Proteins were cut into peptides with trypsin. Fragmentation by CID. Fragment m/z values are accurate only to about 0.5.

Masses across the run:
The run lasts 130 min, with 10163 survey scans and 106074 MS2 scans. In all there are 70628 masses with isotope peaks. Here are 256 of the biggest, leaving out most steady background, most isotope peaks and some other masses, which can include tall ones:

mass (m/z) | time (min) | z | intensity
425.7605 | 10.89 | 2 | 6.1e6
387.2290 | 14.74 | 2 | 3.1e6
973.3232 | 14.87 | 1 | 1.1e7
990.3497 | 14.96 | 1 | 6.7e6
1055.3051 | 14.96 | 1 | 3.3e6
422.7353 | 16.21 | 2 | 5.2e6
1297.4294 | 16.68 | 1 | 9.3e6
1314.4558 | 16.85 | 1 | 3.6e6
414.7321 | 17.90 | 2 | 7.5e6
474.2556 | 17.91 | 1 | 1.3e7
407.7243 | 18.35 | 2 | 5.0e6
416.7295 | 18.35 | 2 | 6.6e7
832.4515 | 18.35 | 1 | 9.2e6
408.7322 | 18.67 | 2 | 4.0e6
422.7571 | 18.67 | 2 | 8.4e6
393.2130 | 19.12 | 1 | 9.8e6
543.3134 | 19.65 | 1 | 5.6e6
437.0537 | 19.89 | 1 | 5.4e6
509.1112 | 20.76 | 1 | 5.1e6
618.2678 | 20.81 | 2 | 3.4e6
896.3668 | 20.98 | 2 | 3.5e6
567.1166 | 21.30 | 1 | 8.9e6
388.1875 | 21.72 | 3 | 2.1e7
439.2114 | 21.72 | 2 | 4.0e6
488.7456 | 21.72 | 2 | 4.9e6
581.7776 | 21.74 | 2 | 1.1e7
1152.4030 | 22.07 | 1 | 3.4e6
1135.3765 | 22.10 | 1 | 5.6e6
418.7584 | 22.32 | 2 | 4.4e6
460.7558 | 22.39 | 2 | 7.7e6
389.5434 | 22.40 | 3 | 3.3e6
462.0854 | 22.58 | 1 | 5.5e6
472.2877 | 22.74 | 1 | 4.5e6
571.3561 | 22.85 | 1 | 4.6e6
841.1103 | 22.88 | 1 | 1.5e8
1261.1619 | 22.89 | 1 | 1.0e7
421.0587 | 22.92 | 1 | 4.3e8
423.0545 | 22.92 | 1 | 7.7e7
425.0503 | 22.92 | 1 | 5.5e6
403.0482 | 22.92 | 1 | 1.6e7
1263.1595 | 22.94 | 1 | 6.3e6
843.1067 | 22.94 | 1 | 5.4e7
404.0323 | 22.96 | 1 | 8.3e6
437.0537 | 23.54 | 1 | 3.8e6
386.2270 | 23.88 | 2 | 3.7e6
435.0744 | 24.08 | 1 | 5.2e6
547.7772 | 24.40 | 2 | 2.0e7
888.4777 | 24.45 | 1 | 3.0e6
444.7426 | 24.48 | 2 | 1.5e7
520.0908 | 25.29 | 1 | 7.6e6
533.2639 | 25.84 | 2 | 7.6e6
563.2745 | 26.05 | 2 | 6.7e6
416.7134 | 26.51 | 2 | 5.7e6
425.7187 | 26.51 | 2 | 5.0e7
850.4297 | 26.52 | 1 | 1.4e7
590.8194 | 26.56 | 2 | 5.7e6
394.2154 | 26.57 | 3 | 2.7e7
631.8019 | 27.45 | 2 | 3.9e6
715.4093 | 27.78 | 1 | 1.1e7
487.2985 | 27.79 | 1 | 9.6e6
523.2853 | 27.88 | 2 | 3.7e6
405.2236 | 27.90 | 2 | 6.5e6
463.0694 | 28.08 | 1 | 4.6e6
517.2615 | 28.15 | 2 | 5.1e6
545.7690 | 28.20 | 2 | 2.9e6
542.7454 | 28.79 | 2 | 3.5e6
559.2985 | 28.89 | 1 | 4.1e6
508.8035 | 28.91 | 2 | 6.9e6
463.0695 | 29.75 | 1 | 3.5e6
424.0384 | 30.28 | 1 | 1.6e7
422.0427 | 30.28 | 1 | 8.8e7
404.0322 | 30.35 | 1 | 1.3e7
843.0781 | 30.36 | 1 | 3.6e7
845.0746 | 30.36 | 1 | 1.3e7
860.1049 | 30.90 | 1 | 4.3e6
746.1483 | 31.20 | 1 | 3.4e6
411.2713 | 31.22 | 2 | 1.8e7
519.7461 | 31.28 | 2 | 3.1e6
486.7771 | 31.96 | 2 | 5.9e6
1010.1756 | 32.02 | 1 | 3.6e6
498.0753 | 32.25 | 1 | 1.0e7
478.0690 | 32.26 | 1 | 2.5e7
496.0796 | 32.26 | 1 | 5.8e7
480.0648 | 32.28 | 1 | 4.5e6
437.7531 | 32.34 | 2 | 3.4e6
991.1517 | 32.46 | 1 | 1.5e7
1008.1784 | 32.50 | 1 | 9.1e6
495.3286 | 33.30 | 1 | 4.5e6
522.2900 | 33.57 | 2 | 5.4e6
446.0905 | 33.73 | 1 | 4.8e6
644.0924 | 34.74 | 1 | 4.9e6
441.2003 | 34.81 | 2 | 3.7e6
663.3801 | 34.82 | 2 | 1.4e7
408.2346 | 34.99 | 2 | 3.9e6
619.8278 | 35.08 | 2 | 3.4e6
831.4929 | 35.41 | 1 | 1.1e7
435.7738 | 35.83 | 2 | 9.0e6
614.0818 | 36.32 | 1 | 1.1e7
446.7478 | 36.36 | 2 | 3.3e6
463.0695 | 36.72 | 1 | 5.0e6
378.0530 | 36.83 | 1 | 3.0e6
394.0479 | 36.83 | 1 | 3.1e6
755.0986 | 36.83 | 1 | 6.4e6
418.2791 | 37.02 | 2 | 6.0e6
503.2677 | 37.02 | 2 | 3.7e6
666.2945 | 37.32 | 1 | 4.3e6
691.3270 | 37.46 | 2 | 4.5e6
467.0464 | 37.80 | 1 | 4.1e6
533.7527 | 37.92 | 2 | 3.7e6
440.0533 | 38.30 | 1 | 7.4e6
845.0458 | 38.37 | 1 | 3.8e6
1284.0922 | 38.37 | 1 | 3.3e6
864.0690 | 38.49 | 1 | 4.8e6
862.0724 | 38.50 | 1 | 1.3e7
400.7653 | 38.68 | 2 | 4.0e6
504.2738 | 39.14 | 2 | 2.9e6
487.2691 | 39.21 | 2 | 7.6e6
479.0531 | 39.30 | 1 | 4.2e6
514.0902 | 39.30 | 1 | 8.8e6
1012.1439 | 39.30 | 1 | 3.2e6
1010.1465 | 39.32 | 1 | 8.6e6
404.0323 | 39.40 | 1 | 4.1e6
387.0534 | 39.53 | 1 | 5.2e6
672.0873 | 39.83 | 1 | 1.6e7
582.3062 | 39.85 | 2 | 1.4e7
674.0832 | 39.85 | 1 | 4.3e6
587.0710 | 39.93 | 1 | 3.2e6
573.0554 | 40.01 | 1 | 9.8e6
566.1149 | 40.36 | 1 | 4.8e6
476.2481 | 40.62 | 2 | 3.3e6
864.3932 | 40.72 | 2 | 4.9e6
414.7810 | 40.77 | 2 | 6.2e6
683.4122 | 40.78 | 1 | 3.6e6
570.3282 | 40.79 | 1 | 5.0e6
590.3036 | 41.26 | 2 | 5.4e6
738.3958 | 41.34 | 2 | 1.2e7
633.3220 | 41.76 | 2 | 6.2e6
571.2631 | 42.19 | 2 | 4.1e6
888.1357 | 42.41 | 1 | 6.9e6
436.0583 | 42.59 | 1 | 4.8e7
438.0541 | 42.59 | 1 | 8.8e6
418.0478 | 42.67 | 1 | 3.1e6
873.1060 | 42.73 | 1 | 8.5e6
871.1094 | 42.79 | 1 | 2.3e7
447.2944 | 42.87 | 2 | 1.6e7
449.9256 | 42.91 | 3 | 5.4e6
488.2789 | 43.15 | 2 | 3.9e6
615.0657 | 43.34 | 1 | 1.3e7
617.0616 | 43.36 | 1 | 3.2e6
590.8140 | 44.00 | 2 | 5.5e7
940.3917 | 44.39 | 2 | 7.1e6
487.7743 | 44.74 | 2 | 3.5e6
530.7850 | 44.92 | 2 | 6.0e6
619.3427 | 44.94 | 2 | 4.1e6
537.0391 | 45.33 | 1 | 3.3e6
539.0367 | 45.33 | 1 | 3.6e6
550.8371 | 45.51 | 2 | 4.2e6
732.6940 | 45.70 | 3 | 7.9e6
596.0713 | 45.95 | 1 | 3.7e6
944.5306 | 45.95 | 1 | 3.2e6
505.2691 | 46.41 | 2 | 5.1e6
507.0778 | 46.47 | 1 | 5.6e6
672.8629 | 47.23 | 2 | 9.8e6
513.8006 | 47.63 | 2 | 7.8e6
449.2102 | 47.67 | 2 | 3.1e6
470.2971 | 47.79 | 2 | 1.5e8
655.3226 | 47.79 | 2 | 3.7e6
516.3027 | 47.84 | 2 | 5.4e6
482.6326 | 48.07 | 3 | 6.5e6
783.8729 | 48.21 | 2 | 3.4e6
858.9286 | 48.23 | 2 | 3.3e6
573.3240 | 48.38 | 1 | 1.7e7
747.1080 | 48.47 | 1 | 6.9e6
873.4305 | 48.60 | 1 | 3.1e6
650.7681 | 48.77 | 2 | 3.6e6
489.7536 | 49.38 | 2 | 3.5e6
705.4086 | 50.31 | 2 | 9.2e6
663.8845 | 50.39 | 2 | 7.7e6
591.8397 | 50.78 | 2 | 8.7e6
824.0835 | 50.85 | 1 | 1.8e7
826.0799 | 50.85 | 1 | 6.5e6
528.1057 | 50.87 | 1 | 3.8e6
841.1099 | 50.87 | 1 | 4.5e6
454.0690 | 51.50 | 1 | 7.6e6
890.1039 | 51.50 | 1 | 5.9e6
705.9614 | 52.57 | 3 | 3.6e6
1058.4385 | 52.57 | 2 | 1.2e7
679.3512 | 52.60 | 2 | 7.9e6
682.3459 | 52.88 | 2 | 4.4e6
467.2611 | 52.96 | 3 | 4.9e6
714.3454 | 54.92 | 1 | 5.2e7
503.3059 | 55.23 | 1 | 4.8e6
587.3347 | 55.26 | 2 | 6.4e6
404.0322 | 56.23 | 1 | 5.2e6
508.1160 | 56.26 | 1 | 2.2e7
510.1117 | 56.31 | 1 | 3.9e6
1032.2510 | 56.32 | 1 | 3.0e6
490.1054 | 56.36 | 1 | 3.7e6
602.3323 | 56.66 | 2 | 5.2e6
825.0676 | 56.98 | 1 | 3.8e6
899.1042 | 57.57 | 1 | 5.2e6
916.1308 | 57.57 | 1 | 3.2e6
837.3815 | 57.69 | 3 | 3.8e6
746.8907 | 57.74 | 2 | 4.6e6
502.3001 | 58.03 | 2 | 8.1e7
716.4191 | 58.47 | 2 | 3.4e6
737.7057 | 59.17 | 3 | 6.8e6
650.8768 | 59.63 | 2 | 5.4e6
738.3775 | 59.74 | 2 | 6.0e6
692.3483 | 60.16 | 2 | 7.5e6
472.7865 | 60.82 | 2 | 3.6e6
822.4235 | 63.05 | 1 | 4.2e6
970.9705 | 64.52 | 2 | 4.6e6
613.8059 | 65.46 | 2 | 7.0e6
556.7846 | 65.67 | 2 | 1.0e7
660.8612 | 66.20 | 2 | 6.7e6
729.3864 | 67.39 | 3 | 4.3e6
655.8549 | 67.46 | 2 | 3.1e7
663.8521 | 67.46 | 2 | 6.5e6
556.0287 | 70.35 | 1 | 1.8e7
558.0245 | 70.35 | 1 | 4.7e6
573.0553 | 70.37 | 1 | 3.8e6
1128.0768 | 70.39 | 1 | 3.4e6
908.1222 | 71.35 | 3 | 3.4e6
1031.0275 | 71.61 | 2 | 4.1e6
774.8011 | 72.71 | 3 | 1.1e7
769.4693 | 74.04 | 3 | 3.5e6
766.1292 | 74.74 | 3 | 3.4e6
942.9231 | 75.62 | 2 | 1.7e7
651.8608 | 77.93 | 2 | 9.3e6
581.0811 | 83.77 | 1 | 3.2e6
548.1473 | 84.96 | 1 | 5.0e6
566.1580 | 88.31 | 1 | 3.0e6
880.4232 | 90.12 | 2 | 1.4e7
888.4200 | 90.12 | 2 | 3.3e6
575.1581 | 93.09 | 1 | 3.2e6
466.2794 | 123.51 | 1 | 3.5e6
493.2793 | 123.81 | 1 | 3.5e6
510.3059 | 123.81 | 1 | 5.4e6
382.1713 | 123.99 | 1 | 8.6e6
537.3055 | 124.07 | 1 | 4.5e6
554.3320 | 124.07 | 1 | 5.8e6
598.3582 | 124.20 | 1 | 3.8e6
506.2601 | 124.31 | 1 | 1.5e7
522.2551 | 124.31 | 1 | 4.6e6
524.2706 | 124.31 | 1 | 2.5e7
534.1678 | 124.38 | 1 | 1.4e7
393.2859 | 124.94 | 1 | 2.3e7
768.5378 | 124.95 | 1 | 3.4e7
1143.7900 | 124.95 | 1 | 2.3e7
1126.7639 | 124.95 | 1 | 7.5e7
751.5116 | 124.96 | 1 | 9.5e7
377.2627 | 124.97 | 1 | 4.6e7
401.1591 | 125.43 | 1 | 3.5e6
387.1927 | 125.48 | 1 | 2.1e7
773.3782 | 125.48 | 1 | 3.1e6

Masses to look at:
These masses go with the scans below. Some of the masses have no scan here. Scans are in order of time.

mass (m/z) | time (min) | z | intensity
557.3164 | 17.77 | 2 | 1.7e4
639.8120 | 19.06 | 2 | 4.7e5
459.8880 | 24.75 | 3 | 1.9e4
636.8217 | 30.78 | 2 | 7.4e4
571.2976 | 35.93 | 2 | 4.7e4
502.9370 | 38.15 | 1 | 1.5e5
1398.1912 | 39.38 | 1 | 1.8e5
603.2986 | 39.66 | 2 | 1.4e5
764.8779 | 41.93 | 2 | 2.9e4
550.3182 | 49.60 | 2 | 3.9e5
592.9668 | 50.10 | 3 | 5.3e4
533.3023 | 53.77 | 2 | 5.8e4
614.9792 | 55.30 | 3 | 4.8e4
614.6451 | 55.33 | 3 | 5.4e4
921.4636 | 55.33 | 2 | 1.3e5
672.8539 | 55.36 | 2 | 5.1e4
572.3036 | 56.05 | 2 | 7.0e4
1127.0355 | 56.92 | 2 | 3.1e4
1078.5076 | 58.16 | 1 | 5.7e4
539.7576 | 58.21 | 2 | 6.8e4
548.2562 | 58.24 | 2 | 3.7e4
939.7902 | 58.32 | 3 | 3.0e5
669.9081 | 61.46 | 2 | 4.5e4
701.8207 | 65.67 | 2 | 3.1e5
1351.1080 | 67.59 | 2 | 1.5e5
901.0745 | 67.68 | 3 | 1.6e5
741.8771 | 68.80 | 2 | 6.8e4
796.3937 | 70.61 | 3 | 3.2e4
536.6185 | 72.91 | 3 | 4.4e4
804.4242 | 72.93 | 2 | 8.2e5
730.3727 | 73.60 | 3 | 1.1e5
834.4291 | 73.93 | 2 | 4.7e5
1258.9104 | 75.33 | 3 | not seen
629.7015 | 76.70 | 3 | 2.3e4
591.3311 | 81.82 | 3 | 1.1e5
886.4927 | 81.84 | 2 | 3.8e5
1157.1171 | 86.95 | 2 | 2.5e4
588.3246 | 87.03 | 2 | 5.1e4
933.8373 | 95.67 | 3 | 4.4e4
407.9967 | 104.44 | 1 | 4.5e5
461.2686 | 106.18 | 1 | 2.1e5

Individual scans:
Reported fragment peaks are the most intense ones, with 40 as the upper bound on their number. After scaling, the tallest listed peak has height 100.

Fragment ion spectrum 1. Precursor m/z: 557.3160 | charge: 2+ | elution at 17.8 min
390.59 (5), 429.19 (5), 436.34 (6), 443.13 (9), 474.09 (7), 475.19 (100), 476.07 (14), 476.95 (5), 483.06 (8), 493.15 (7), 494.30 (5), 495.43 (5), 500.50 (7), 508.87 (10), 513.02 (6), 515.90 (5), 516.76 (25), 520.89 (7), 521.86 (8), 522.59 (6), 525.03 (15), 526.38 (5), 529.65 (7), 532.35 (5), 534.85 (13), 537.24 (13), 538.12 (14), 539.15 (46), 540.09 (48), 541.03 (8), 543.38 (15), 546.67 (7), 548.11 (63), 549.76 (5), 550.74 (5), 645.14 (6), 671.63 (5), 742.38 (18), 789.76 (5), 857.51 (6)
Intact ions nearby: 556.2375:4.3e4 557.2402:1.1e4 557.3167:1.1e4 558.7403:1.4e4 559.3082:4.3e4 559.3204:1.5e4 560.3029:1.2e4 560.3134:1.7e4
Shortlist:
1. GGAADAKPVLSK	90%
What each peak is: 443.13 b6, 526.38 y5-17, 543.38 y5, 548.11 p-18^2, 742.38 y7, 857.51 y8

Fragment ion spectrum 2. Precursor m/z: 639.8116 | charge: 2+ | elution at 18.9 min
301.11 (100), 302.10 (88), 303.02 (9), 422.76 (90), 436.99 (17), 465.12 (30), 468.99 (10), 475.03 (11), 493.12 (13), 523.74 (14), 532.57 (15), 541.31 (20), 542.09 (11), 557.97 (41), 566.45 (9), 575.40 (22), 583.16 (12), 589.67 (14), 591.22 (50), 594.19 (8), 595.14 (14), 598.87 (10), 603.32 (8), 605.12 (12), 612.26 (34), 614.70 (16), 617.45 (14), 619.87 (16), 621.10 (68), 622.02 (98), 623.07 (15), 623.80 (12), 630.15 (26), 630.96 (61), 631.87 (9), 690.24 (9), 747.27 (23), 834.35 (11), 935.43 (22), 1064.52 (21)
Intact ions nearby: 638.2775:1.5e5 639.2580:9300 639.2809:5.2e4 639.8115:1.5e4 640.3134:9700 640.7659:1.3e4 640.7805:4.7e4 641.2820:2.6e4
Shortlist:
1. LTETSGDSGANVK	99%
What each peak is: 575.40 y6, 630.96 p-18^2, 690.24 y7, 747.27 y8, 834.35 y9, 935.43 y10, 1064.52 y11

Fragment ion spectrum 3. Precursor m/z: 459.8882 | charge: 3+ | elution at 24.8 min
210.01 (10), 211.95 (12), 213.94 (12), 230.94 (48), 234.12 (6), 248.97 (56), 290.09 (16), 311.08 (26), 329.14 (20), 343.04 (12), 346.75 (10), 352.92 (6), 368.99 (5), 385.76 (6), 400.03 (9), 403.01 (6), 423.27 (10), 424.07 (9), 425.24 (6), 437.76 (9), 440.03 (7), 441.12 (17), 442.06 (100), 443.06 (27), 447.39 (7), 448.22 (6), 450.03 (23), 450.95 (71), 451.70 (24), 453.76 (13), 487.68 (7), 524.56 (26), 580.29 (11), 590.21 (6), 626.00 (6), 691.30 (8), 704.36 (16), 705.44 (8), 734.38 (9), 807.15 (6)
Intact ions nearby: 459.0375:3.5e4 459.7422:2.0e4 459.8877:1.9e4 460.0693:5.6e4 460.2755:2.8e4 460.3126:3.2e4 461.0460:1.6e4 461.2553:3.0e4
Shortlist: not identified

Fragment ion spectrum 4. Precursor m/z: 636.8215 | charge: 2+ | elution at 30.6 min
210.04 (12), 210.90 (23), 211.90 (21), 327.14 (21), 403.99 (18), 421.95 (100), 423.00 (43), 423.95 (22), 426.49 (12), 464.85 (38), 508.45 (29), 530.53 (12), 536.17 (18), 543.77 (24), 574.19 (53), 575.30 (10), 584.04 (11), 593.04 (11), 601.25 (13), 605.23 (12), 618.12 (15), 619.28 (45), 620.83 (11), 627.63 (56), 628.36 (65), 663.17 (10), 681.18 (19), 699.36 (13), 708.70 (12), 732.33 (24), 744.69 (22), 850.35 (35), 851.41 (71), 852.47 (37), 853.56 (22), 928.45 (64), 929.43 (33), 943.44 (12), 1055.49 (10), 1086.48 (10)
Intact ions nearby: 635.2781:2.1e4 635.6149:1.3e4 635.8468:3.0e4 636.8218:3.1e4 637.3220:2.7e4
Shortlist:
1. SVASPVSAPAC[Carbamidomethyl]AR	99%
What each peak is: 327.14 b4-18, 464.85 y9^2, 508.45 y10^2, 543.77 y11^2, 574.19 y5, 575.30 y5 M+1, 627.63 p-18^2, 699.36 b8, 732.33 y7, 928.45 y9, 929.43 y9 M+1, 1086.48 y11

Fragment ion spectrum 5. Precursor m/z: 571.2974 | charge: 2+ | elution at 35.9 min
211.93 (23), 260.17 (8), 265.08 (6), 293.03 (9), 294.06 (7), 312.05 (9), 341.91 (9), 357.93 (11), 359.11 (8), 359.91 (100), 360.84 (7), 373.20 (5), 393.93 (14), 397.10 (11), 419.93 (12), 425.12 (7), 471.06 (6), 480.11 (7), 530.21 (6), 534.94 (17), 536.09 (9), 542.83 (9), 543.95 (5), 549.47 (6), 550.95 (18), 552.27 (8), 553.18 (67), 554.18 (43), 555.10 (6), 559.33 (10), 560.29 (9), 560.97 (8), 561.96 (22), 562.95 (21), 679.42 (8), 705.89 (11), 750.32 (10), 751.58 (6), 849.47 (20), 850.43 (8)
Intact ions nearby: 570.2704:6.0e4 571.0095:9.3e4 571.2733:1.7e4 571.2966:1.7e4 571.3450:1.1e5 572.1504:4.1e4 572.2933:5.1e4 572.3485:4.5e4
Shortlist:
1. YEVAQAAYVK	99%
What each peak is: 265.08 a2, 293.03 b2, 425.12 y8^2, 480.11 y4, 679.42 y6, 750.32 y7, 849.47 y8, 850.43 y8 M+1

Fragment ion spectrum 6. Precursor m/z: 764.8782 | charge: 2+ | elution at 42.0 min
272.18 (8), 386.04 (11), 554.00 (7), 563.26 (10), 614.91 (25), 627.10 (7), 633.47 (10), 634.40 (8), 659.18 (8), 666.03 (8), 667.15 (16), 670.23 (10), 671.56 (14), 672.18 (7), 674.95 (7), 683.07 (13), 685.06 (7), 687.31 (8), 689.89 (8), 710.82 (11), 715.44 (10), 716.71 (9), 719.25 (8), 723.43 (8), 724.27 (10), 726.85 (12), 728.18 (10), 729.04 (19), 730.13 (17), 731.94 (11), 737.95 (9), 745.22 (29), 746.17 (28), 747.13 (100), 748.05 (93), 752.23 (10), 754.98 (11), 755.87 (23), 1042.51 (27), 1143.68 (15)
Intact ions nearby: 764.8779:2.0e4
Shortlist:
1. SVNSVGWEGQVNPR	99%
What each peak is: 272.18 y2, 386.04 y3, 614.91 y11^2, 670.23 y6, 672.18 y12^2, 755.87 p-18^2, 1042.51 y9, 1143.68 b11

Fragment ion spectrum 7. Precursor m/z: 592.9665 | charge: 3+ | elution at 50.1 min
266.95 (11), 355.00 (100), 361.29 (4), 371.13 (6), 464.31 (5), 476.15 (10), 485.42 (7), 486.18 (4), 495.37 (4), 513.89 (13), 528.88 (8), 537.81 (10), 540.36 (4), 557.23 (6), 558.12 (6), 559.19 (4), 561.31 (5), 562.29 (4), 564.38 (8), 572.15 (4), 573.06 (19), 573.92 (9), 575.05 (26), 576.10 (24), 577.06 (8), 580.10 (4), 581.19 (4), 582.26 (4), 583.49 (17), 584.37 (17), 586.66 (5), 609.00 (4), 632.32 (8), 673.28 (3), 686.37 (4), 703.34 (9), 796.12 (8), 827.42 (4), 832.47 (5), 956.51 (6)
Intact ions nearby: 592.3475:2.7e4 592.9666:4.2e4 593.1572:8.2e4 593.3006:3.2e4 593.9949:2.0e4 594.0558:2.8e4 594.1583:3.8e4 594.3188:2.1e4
Shortlist:
1. DATDDKVTVEAAEATLK	90%
What each peak is: 361.29 y3, 528.88 b10-18^2, 537.81 b10^2, 561.31 y5, 573.06 b11^2, 609.00 b12^2, 632.32 y6, 673.28 b13^2, 686.37 y7-17, 703.34 y7, 796.12 y15^2, 832.47 y8

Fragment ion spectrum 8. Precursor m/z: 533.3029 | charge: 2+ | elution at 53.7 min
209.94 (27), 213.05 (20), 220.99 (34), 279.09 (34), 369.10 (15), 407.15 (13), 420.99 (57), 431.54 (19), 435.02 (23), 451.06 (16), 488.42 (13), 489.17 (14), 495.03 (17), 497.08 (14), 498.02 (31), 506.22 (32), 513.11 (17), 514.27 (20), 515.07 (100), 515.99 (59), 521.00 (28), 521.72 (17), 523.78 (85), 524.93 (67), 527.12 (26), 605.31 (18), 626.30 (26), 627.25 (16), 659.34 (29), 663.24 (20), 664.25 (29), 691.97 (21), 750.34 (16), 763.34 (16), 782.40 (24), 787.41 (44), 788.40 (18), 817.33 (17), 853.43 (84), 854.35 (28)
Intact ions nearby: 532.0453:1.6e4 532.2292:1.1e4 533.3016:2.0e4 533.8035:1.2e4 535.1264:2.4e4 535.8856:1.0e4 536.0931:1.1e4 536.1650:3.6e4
Shortlist:
1. IVAFEVKPY	99%
What each peak is: 213.05 b2, 279.09 y2, 407.15 y3, 506.22 y4, 659.34 b6, 782.40 y6, 787.41 b7, 788.40 b7 M+1, 853.43 y7, 854.35 y7 M+1

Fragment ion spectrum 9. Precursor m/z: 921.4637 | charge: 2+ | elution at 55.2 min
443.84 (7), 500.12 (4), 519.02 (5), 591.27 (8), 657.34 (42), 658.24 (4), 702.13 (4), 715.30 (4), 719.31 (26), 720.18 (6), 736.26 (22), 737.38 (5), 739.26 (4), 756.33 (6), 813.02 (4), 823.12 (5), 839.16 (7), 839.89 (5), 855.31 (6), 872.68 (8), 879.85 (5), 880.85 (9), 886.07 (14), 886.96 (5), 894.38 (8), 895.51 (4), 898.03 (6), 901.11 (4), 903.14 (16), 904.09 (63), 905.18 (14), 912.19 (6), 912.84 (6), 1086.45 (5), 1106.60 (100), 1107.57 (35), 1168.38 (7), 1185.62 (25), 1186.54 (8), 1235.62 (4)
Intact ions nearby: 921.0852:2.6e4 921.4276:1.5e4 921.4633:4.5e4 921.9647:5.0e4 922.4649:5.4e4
Shortlist:
1. C[Carbamidomethyl]GINYQPPGVVPGGDLAK	90%
What each peak is: 591.27 b5-17, 657.34 y7, 658.24 y7 M+1, 719.31 b6-17, 720.18 b6-17 M+1, 736.26 b6, 737.38 b6 M+1, 894.38 y10-18, 1086.45 b10, 1106.60 y12, 1107.57 y12 M+1, 1168.38 b11-17, 1185.62 b11, 1186.54 b11 M+1

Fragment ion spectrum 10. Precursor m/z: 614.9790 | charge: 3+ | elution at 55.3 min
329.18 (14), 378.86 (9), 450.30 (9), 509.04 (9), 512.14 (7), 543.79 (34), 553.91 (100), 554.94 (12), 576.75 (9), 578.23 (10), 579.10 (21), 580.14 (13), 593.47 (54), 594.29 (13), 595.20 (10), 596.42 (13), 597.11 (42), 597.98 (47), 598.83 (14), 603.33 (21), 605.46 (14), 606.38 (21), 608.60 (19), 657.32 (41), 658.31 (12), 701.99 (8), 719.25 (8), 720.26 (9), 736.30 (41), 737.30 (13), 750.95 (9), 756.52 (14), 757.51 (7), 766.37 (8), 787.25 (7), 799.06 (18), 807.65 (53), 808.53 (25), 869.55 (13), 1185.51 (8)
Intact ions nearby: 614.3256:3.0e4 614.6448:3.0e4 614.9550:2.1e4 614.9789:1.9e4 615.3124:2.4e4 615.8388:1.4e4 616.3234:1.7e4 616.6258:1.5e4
Shortlist:
1. C[Carbamidomethyl]GINYQPPGVVPGGDLAK selected as M+1	60%
2. something else	40%
What each peak is: 329.18 y7^2, 378.86 y8^2, 543.79 b10^2, 553.91 y12^2, 593.47 b11^2, 657.32 y7, 658.31 y7 M+1, 719.25 b6-17, 736.30 b6, 737.30 b6 M+1, 1185.51 b11

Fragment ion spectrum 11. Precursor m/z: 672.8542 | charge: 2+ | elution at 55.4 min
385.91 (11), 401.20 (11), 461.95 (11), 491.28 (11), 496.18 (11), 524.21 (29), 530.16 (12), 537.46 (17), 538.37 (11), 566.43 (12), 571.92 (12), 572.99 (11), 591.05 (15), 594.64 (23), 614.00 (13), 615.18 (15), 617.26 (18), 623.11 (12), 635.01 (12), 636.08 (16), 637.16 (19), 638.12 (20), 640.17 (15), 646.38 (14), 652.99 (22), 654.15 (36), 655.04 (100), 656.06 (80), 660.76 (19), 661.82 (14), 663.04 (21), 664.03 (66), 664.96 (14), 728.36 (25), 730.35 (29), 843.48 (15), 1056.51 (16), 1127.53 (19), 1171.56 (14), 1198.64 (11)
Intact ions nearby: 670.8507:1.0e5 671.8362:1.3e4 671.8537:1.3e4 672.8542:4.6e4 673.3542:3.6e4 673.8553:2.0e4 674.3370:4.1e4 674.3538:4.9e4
Shortlist:
1. GVTDELIQEAAAK	99%
What each peak is: 615.18 b6, 617.26 y6, 664.03 p-18^2, 728.36 b7, 730.35 y7, 843.48 y8, 1056.51 b10, 1127.53 b11, 1171.56 y11-17, 1198.64 b12

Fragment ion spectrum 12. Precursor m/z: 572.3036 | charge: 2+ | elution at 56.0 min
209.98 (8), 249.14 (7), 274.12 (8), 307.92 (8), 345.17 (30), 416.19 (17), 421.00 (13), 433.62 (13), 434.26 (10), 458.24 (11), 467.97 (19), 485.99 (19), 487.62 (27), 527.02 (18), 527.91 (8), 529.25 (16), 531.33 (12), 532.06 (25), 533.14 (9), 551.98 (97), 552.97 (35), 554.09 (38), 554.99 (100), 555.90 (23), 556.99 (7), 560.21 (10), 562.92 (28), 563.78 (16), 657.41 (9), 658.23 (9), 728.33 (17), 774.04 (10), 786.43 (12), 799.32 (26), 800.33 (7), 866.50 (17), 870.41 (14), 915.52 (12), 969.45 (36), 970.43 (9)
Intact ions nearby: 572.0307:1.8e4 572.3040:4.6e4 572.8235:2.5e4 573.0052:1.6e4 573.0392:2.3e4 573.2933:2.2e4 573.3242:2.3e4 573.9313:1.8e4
Shortlist:
1. DLEEQLAAVR	99%
What each peak is: 274.12 y2, 345.17 y3, 416.19 y4, 458.24 y8^2, 529.25 y5, 657.41 y6, 728.33 b6, 786.43 y7, 799.32 b7, 800.33 b7 M+1, 870.41 b8, 915.52 y8, 969.45 b9, 970.43 b9 M+1

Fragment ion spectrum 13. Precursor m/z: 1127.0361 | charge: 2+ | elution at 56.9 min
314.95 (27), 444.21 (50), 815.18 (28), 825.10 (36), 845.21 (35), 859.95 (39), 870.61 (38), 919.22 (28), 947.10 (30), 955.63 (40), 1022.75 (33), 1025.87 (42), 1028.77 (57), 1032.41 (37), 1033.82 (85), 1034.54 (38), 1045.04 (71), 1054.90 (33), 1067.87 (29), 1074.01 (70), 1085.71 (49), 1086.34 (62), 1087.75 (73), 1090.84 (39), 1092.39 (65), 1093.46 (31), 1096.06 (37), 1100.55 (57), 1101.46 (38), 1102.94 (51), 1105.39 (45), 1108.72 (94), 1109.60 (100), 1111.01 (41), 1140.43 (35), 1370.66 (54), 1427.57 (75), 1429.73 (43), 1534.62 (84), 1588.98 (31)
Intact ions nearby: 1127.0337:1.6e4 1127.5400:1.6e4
Shortlist:
1. ADRDESSPYAAMLASQDVAVR selected as M+1	65%
2. something else	35%
What each peak is: 314.95 a3, 444.21 y4, 845.21 y8, 955.63 y18^2, 1033.82 y19^2, 1092.39 b10, 1093.46 b10 M+1

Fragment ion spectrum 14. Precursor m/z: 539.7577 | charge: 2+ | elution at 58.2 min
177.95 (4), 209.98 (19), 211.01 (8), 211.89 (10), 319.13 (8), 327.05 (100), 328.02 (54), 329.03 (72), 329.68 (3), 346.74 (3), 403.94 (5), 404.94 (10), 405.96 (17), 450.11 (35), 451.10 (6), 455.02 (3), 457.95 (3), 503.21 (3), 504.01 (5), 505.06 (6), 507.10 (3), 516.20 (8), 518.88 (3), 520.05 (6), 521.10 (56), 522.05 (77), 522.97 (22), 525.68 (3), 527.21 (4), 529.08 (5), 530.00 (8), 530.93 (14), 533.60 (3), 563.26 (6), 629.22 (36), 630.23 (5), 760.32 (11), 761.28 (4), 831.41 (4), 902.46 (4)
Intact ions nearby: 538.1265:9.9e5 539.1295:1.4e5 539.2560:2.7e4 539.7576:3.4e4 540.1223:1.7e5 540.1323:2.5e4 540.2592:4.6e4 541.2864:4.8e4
Shortlist:
1. ADSELLMAASA	90%
What each peak is: 319.13 y4, 450.11 y5, 451.10 y5 M+1, 516.20 b5, 530.93 p-18^2, 563.26 y6, 629.22 b6, 630.23 b6 M+1, 760.32 b7, 761.28 b7 M+1, 831.41 b8, 902.46 b9

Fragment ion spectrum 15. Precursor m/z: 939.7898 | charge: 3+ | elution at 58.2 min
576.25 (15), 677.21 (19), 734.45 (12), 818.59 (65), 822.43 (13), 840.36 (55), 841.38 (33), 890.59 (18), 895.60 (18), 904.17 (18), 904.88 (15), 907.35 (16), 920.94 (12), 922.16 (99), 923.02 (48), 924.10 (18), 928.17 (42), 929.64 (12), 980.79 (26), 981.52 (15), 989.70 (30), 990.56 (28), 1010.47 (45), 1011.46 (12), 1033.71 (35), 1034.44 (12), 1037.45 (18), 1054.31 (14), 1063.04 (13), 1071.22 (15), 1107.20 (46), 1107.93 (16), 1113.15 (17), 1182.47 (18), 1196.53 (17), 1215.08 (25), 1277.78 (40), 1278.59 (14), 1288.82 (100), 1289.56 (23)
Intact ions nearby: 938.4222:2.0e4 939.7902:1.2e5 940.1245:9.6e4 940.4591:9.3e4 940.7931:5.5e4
Shortlist:
1. QIFSEFSGGTKPVNEGEGLYTGTGDVK	90%
What each peak is: 576.25 y6, 677.21 y7, 818.59 y16^2, 840.36 y8, 841.38 y8 M+1, 895.60 b17-18^2, 904.88 b17^2, 989.70 b19^2 or y20^2, 1010.47 y10, 1011.46 y10 M+1, 1033.71 y21^2, 1037.45 b10-17, 1054.31 b10, 1071.22 b20^2, 1107.20 y22^2, 1182.47 b11, 1196.53 y12, 1215.08 y24^2, 1277.78 b25-18^2, 1288.82 y25^2

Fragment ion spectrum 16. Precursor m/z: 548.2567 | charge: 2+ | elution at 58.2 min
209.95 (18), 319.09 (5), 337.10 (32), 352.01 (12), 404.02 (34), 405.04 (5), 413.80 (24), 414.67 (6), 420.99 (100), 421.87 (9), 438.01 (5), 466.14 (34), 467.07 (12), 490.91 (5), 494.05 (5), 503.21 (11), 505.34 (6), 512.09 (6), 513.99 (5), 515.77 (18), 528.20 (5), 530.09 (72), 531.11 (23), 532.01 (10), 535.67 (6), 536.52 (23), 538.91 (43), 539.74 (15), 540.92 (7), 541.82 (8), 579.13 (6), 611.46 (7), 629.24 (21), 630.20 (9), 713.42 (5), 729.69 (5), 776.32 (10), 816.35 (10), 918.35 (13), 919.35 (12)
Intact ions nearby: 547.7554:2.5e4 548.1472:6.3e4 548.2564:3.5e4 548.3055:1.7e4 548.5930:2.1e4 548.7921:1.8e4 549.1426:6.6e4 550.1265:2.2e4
Shortlist:
1. ADSELLM[Oxidation]AASA selected as M+1	80%
2. something else	20%
What each peak is: 319.09 y4, 466.14 y5, 467.07 y5 M+1, 538.91 p-18^2, 579.13 y6, 629.24 b6, 630.20 b6 M+1, 776.32 b7, 918.35 b9

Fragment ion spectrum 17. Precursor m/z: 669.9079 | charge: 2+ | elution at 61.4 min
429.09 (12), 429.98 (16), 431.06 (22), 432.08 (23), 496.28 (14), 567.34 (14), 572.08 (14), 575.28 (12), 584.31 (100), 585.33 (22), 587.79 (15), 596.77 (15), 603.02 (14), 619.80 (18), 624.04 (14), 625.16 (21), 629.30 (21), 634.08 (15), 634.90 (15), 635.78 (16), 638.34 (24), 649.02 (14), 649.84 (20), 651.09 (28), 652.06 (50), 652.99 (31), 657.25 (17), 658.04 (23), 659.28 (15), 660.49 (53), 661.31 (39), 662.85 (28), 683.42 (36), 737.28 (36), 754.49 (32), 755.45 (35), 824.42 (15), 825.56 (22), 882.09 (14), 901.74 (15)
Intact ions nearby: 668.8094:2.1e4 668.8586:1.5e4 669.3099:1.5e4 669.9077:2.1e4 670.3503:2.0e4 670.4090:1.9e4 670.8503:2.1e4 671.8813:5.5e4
Shortlist:
1. LLSLSAAVPVNVR	90%
What each peak is: 496.28 b5-18, 567.34 b6-18 or y5-17, 584.31 y5, 638.34 b7-18, 683.42 y6, 754.49 y7, 755.45 b8, 825.56 y8

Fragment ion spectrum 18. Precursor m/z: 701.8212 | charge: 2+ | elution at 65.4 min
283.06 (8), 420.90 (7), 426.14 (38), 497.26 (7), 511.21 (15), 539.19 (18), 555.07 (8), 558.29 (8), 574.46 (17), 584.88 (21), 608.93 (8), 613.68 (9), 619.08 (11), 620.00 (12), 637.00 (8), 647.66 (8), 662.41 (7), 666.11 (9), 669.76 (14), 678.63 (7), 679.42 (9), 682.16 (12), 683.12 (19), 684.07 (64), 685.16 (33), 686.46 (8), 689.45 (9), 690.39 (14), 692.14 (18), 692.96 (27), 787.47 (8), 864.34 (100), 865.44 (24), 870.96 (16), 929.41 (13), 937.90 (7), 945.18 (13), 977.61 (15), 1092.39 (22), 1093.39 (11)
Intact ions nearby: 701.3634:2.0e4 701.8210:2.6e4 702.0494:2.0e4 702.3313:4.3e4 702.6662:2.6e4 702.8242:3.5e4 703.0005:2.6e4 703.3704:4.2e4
Shortlist:
1. YFDLPFC[Carbamidomethyl]SPEK	90%
What each peak is: 283.06 a2, 426.14 b3, 511.21 a4, 539.19 b4, 692.96 p-18^2, 864.34 y7, 865.44 y7 M+1, 1092.39 y9, 1093.39 y9 M+1

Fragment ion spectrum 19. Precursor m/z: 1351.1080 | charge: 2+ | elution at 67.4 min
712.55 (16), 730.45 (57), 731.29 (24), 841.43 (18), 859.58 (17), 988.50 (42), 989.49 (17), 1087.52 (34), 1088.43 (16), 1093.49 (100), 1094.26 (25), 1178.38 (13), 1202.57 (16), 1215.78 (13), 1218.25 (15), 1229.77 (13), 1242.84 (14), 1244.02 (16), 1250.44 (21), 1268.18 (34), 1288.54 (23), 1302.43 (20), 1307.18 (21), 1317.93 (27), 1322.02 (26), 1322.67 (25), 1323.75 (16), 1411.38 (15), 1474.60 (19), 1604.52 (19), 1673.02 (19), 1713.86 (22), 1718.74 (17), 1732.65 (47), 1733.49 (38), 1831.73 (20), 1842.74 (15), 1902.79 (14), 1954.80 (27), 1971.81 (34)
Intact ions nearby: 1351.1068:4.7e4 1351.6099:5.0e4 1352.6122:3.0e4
Shortlist:
1. SLDLSPDAAVEEEEEVEEPEVEEK	90%
What each peak is: 730.45 y6, 731.29 y6 M+1, 841.43 y7-18, 859.58 y7, 988.50 y8, 989.49 y8 M+1, 1087.52 y9, 1088.43 y9 M+1, 1093.49 y19^2, 1474.60 y12, 1713.86 b16, 1732.65 y14, 1733.49 y14 M+1, 1831.73 y15, 1842.74 b17, 1902.79 y16, 1971.81 b18

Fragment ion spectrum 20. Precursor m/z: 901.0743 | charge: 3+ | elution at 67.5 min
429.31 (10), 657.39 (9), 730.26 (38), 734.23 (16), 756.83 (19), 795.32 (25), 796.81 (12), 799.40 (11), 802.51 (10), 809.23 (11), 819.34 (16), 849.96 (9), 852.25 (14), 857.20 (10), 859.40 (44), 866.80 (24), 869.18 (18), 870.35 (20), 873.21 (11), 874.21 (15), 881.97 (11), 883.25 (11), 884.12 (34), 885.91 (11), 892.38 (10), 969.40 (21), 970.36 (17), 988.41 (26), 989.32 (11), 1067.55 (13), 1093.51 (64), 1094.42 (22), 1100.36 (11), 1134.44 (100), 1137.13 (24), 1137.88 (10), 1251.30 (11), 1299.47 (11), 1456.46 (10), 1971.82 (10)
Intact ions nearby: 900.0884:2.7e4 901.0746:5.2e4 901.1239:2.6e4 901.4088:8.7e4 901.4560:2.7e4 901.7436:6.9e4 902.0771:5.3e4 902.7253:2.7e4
Same neutral mass as scan 19, in a different charge state and at about the same time. Recurring here: scan 19's b18, y6, y7, y8 and y19^2.
Shortlist:
1. SLDLSPDAAVEEEEEVEEPEVEEK	90%
What each peak is: 429.31 b4, 730.26 y6, 734.23 b14-18^2, 799.40 b8, 802.51 y13^2, 852.25 b9-18, 857.20 b16^2, 859.40 y7, 866.80 y14^2, 870.35 b9, 969.40 b10, 988.41 y8, 989.32 y8 M+1, 1093.51 y19^2, 1137.13 y20^2, 1251.30 y22^2, 1971.82 b18

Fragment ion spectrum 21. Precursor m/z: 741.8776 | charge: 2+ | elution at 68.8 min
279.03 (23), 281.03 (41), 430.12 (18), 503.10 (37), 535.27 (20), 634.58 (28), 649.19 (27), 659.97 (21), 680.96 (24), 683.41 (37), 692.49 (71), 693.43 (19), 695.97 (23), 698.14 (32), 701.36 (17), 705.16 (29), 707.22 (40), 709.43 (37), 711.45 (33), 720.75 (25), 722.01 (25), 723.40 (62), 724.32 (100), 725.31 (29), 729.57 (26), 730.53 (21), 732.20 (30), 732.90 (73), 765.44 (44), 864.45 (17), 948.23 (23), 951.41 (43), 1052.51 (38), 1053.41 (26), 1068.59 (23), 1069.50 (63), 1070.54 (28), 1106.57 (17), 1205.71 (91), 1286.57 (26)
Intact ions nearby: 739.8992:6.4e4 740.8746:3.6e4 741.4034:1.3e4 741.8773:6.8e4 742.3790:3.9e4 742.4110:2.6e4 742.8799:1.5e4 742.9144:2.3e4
Shortlist:
1. VPSFTSVDDFLQK	99%
What each peak is: 535.27 y4, 692.49 y12^2, 732.90 p-18^2, 765.44 y6, 864.45 y7, 948.23 b9, 951.41 y8, 1052.51 y9, 1053.41 y9 M+1, 1286.57 y11

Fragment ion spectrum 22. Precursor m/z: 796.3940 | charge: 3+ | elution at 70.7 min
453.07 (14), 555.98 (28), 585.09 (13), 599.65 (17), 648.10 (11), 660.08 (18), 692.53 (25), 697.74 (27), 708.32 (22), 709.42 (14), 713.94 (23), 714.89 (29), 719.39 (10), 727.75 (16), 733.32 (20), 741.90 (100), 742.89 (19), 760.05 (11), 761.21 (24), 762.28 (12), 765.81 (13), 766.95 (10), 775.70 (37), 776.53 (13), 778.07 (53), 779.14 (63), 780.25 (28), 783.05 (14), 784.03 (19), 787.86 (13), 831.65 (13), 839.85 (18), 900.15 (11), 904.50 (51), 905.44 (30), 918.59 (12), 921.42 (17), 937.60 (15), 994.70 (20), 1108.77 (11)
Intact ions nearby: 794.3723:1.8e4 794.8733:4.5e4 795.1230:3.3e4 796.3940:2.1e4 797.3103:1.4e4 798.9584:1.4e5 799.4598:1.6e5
Shortlist:
1. AMYFQHNAFSGEVPAALYTLR selected as M+1	45%
2. something else	55%
What each peak is: 555.98 b9^2, 599.65 b10^2, 692.53 b12^2, 719.39 y6-17, 741.90 b13^2, 761.21 b6-17, 762.28 b6-17 M+1, 778.07 b6, 904.50 y8, 905.44 y8 M+1, 937.60 y17^2

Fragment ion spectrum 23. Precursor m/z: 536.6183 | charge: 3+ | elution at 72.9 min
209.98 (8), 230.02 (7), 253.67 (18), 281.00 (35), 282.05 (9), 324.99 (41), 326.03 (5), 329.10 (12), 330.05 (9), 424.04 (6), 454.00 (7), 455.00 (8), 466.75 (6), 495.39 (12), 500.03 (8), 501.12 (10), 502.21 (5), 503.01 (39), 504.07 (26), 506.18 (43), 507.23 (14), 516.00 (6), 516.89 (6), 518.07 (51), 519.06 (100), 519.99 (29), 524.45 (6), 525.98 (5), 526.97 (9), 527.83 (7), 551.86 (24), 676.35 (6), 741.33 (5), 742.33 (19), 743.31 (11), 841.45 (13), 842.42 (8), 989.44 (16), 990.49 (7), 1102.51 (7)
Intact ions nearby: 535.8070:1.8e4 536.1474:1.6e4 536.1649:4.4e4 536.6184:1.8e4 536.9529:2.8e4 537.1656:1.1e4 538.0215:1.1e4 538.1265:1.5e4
Shortlist:
1. AVIELENYGLPFSR	90%
What each peak is: 253.67 y4^2, 466.75 b8^2, 495.39 b9^2, 506.18 y4, 507.23 y4 M+1, 551.86 b10^2, 676.35 y6, 989.44 b9, 990.49 b9 M+1, 1102.51 b10

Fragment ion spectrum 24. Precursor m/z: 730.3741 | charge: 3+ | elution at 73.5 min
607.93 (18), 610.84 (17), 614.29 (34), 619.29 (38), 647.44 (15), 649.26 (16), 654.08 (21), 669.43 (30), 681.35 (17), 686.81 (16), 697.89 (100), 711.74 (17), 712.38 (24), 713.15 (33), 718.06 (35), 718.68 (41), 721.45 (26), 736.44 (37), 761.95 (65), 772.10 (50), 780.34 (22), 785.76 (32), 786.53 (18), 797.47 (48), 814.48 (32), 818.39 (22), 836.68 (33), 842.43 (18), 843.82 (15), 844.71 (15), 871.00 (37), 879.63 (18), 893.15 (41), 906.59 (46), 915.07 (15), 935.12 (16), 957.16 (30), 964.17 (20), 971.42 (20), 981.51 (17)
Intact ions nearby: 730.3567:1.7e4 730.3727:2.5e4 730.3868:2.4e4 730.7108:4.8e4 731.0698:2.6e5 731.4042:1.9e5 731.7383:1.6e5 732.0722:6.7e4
Shortlist:
1. LYQLEAGSIIHALC[Carbamidomethyl]FSPNR	95%
What each peak is: 607.93 y10^2, 718.06 b6, 736.44 y13^2, 772.10 y14^2, 785.76 b14^2, 836.68 y15^2, 893.15 y7, 964.17 y8

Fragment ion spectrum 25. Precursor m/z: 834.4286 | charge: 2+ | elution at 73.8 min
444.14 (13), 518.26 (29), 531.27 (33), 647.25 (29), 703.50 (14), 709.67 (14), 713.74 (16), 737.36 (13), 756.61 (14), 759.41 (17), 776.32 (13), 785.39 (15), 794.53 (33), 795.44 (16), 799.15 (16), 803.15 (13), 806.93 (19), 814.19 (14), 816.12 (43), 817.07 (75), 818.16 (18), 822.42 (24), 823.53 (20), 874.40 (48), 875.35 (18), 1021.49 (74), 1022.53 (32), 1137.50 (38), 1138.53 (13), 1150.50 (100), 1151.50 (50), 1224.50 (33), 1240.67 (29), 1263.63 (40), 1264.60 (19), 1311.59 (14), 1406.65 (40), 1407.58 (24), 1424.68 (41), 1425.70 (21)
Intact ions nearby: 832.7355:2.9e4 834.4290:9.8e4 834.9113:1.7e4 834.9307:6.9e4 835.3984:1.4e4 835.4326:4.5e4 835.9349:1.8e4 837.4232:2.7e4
Shortlist:
1. GIAYIEFDDISSLPK	99%
What each peak is: 444.14 y4, 518.26 b5, 531.27 y5, 647.25 b6, 713.74 y12^2, 759.41 y7, 776.32 b7-18, 874.40 y8, 875.35 y8 M+1, 1021.49 y9, 1022.53 y9 M+1, 1137.50 b10, 1138.53 b10 M+1, 1150.50 y10, 1151.50 y10 M+1, 1224.50 b11, 1263.63 y11, 1264.60 y11 M+1, 1311.59 b12, 1406.65 b13-18, 1407.58 b13-18 M+1, 1424.68 b13, 1425.70 b13 M+1

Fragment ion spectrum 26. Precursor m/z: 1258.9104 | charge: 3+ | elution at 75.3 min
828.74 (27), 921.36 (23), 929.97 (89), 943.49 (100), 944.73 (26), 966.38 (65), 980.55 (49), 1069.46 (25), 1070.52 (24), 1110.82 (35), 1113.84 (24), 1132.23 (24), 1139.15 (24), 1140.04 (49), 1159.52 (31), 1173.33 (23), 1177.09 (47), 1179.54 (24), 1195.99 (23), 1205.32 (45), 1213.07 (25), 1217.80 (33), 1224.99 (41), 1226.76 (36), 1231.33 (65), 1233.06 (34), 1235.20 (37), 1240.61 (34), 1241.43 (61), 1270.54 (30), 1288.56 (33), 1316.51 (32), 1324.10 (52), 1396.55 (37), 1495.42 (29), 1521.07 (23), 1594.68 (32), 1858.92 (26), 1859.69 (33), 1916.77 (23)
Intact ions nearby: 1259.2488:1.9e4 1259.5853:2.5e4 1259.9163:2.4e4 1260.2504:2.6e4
Shortlist:
1. ANC[Carbamidomethyl]PQSGGNSNLANLDTTTPNAFDNAYYTNLLSQK	60%
2. something else	40%
What each peak is: 929.97 y16^2, 966.38 y8, 980.55 y17^2, 1069.46 b11-18, 1139.15 y20^2, 1173.33 b23^2, 1195.99 y21^2, 1231.33 b24^2, 1288.56 y23^2 or b25^2, 1594.68 b30^2, 1858.92 y16, 1916.77 b19

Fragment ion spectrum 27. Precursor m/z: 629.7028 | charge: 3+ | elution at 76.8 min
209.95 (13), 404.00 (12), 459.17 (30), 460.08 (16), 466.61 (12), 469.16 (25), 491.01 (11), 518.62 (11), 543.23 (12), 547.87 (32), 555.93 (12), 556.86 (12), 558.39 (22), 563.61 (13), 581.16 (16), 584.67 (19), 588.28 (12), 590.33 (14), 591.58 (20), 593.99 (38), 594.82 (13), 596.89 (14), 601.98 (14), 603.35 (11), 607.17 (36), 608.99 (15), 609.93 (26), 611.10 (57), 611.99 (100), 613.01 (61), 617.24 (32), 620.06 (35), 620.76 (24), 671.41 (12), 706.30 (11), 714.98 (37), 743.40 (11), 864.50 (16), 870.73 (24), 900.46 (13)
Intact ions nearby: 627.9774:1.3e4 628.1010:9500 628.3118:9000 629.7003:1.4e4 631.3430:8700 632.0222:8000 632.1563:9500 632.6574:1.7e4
Shortlist:
1. KVQIPTSSLDFLVGALAK	90%
What each peak is: 459.17 y5, 469.16 b4, 558.39 y6 or y11-18^2, 608.99 b11^2, 611.10 y12^2, 671.41 y7, 714.98 b13^2, 743.40 b14^2

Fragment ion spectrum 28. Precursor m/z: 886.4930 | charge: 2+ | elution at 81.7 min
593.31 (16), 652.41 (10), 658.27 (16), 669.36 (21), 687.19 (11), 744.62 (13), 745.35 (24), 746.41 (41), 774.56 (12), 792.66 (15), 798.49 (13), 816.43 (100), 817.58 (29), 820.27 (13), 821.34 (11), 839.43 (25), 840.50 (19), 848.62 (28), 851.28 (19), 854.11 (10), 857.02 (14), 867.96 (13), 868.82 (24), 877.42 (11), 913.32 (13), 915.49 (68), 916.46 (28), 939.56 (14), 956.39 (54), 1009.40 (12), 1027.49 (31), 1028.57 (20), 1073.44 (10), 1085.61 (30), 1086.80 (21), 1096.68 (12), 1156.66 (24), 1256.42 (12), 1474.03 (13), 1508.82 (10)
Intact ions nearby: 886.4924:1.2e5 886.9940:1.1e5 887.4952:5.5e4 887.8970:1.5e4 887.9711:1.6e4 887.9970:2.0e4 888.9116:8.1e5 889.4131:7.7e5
Shortlist:
1. GQLTSEAGLVASLDALVK	90%
What each peak is: 658.27 y6, 669.36 b7-18, 687.19 b7, 745.35 y7, 798.49 y8-18, 816.43 y8, 817.58 y8 M+1, 839.43 b9-18, 877.42 p-18^2, 915.49 y9, 916.46 y9 M+1, 956.39 b10, 1009.40 b11-18, 1027.49 b11, 1028.57 y10, 1085.61 y11, 1086.80 y11 M+1, 1156.66 y12, 1508.82 b16-18

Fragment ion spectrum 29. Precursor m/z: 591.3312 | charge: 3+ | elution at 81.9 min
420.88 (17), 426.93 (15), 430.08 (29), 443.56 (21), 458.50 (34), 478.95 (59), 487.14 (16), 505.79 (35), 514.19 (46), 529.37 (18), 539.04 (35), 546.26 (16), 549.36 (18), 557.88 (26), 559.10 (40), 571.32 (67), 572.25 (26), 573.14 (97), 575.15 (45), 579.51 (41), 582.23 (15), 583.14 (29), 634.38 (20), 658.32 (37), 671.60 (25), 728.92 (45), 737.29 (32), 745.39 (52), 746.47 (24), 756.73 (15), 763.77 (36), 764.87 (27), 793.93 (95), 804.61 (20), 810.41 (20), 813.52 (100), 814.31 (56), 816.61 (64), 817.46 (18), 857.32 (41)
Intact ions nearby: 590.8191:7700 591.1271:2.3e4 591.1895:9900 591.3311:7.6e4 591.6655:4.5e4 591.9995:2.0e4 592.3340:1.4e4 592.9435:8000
Shortlist:
1. GQLTSEAGLVASLDALVK	90%
What each peak is: 430.08 y4, 458.50 y9^2, 478.95 b10^2, 487.14 b5, 514.19 b11^2, 557.88 b12^2, 658.32 y6, 737.29 y15^2, 745.39 y7, 746.47 y7 M+1, 763.77 b16^2, 793.93 y16^2, 813.52 b17^2, 857.32 b9

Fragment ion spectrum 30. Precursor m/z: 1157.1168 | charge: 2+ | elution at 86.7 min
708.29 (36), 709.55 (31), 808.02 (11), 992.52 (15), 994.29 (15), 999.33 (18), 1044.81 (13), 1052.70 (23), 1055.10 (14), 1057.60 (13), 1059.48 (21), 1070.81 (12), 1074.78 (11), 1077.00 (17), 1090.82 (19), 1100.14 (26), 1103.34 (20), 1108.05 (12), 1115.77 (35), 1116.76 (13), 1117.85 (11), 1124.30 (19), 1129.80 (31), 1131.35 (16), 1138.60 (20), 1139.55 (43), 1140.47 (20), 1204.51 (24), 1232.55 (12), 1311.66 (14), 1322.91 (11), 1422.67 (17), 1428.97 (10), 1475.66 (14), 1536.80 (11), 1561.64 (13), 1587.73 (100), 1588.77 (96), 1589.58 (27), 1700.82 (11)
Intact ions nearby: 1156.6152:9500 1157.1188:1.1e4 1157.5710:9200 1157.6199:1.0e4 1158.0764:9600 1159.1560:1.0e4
Shortlist:
1. LNTLGLLPTNASDWVSSLSPAR selected as M+1	70%
2. something else	30%
What each peak is: 708.29 b7-17, 992.52 y19^2, 1100.14 y21^2, 1204.51 y11, 1587.73 y15, 1588.77 y15 M+1, 1700.82 y16

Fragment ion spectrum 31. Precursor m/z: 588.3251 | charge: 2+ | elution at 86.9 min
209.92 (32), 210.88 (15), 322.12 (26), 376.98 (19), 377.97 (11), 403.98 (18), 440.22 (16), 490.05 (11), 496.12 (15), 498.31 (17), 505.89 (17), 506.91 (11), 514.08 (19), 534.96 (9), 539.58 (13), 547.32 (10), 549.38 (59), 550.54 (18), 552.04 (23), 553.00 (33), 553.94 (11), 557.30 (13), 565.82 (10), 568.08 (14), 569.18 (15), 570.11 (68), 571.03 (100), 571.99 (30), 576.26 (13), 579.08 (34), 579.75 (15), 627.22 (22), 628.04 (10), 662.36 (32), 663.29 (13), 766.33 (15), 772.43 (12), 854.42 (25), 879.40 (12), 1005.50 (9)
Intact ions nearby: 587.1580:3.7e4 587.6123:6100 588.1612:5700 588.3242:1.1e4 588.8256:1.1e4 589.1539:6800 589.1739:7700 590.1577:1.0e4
Shortlist:
1. GLDDLINIFR	90%
What each peak is: 322.12 y2, 496.12 b5-18, 514.08 b5, 549.38 y4, 550.54 y4 M+1, 579.08 p-18^2, 627.22 b6, 628.04 b6 M+1, 662.36 y5, 663.29 y5 M+1, 854.42 b8, 1005.50 y8

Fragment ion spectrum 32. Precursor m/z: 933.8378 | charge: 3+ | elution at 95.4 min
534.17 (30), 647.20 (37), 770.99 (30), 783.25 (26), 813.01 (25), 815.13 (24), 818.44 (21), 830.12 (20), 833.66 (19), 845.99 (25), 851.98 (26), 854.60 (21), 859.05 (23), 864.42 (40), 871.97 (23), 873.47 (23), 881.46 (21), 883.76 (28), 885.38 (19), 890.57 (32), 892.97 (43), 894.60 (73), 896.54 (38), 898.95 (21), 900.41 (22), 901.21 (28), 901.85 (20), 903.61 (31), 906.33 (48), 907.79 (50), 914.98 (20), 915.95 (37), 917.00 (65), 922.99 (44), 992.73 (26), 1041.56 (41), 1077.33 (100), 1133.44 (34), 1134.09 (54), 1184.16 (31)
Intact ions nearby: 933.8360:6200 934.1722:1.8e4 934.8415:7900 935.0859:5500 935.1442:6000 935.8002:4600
Shortlist:
1. ISYAQNEPTLVGNAGLVAALVAITNSGR	60%
2. something else	40%
What each peak is: 534.17 y5, 647.20 y6, 815.13 b16^2, 864.42 b17^2, 885.38 b8-18, 898.95 y19^2, 900.41 b18^2, 1041.56 b21^2, 1077.33 b22^2, 1134.09 b23^2, 1184.16 b24^2

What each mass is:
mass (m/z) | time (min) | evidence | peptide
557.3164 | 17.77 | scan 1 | GGAADAKPVLSK
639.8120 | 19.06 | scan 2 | LTETSGDSGANVK
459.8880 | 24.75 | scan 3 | not assigned
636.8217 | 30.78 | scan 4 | SVASPVSAPAC[Carbamidomethyl]AR
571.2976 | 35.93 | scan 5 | YEVAQAAYVK
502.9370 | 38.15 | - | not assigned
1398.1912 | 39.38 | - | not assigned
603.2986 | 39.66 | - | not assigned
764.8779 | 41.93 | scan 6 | SVNSVGWEGQVNPR
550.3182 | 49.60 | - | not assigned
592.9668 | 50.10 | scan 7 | DATDDKVTVEAAEATLK
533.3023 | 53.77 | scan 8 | IVAFEVKPY
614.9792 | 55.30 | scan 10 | C[Carbamidomethyl]GINYQPPGVVPGGDLAK selected as M+1 (uncertain)
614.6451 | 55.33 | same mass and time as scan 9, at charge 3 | C[Carbamidomethyl]GINYQPPGVVPGGDLAK
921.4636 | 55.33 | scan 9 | C[Carbamidomethyl]GINYQPPGVVPGGDLAK
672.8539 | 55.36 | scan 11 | GVTDELIQEAAAK
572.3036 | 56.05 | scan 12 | DLEEQLAAVR
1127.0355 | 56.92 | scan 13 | ADRDESSPYAAMLASQDVAVR selected as M+1 (uncertain)
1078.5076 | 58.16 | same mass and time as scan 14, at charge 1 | ADSELLMAASA
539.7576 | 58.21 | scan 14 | ADSELLMAASA
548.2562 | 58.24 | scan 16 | ADSELLM[Oxidation]AASA selected as M+1 (uncertain)
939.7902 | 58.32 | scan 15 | QIFSEFSGGTKPVNEGEGLYTGTGDVK
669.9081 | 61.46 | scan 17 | LLSLSAAVPVNVR
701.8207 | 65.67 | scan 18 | YFDLPFC[Carbamidomethyl]SPEK
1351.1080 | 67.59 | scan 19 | SLDLSPDAAVEEEEEVEEPEVEEK
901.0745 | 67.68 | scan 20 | SLDLSPDAAVEEEEEVEEPEVEEK
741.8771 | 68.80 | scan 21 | VPSFTSVDDFLQK
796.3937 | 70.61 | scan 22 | AMYFQHNAFSGEVPAALYTLR selected as M+1 (only a guess)
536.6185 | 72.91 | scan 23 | AVIELENYGLPFSR
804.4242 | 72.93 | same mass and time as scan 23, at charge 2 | AVIELENYGLPFSR
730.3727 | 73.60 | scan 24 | LYQLEAGSIIHALC[Carbamidomethyl]FSPNR
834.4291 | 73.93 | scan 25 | GIAYIEFDDISSLPK
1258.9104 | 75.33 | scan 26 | ANC[Carbamidomethyl]PQSGGNSNLANLDTTTPNAFDNAYYTNLLSQK (uncertain)
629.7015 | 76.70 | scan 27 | KVQIPTSSLDFLVGALAK
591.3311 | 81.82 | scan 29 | GQLTSEAGLVASLDALVK
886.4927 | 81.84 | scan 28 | GQLTSEAGLVASLDALVK
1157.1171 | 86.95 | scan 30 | LNTLGLLPTNASDWVSSLSPAR selected as M+1 (uncertain)
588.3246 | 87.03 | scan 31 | GLDDLINIFR
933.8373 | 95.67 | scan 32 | ISYAQNEPTLVGNAGLVAALVAITNSGR (uncertain)
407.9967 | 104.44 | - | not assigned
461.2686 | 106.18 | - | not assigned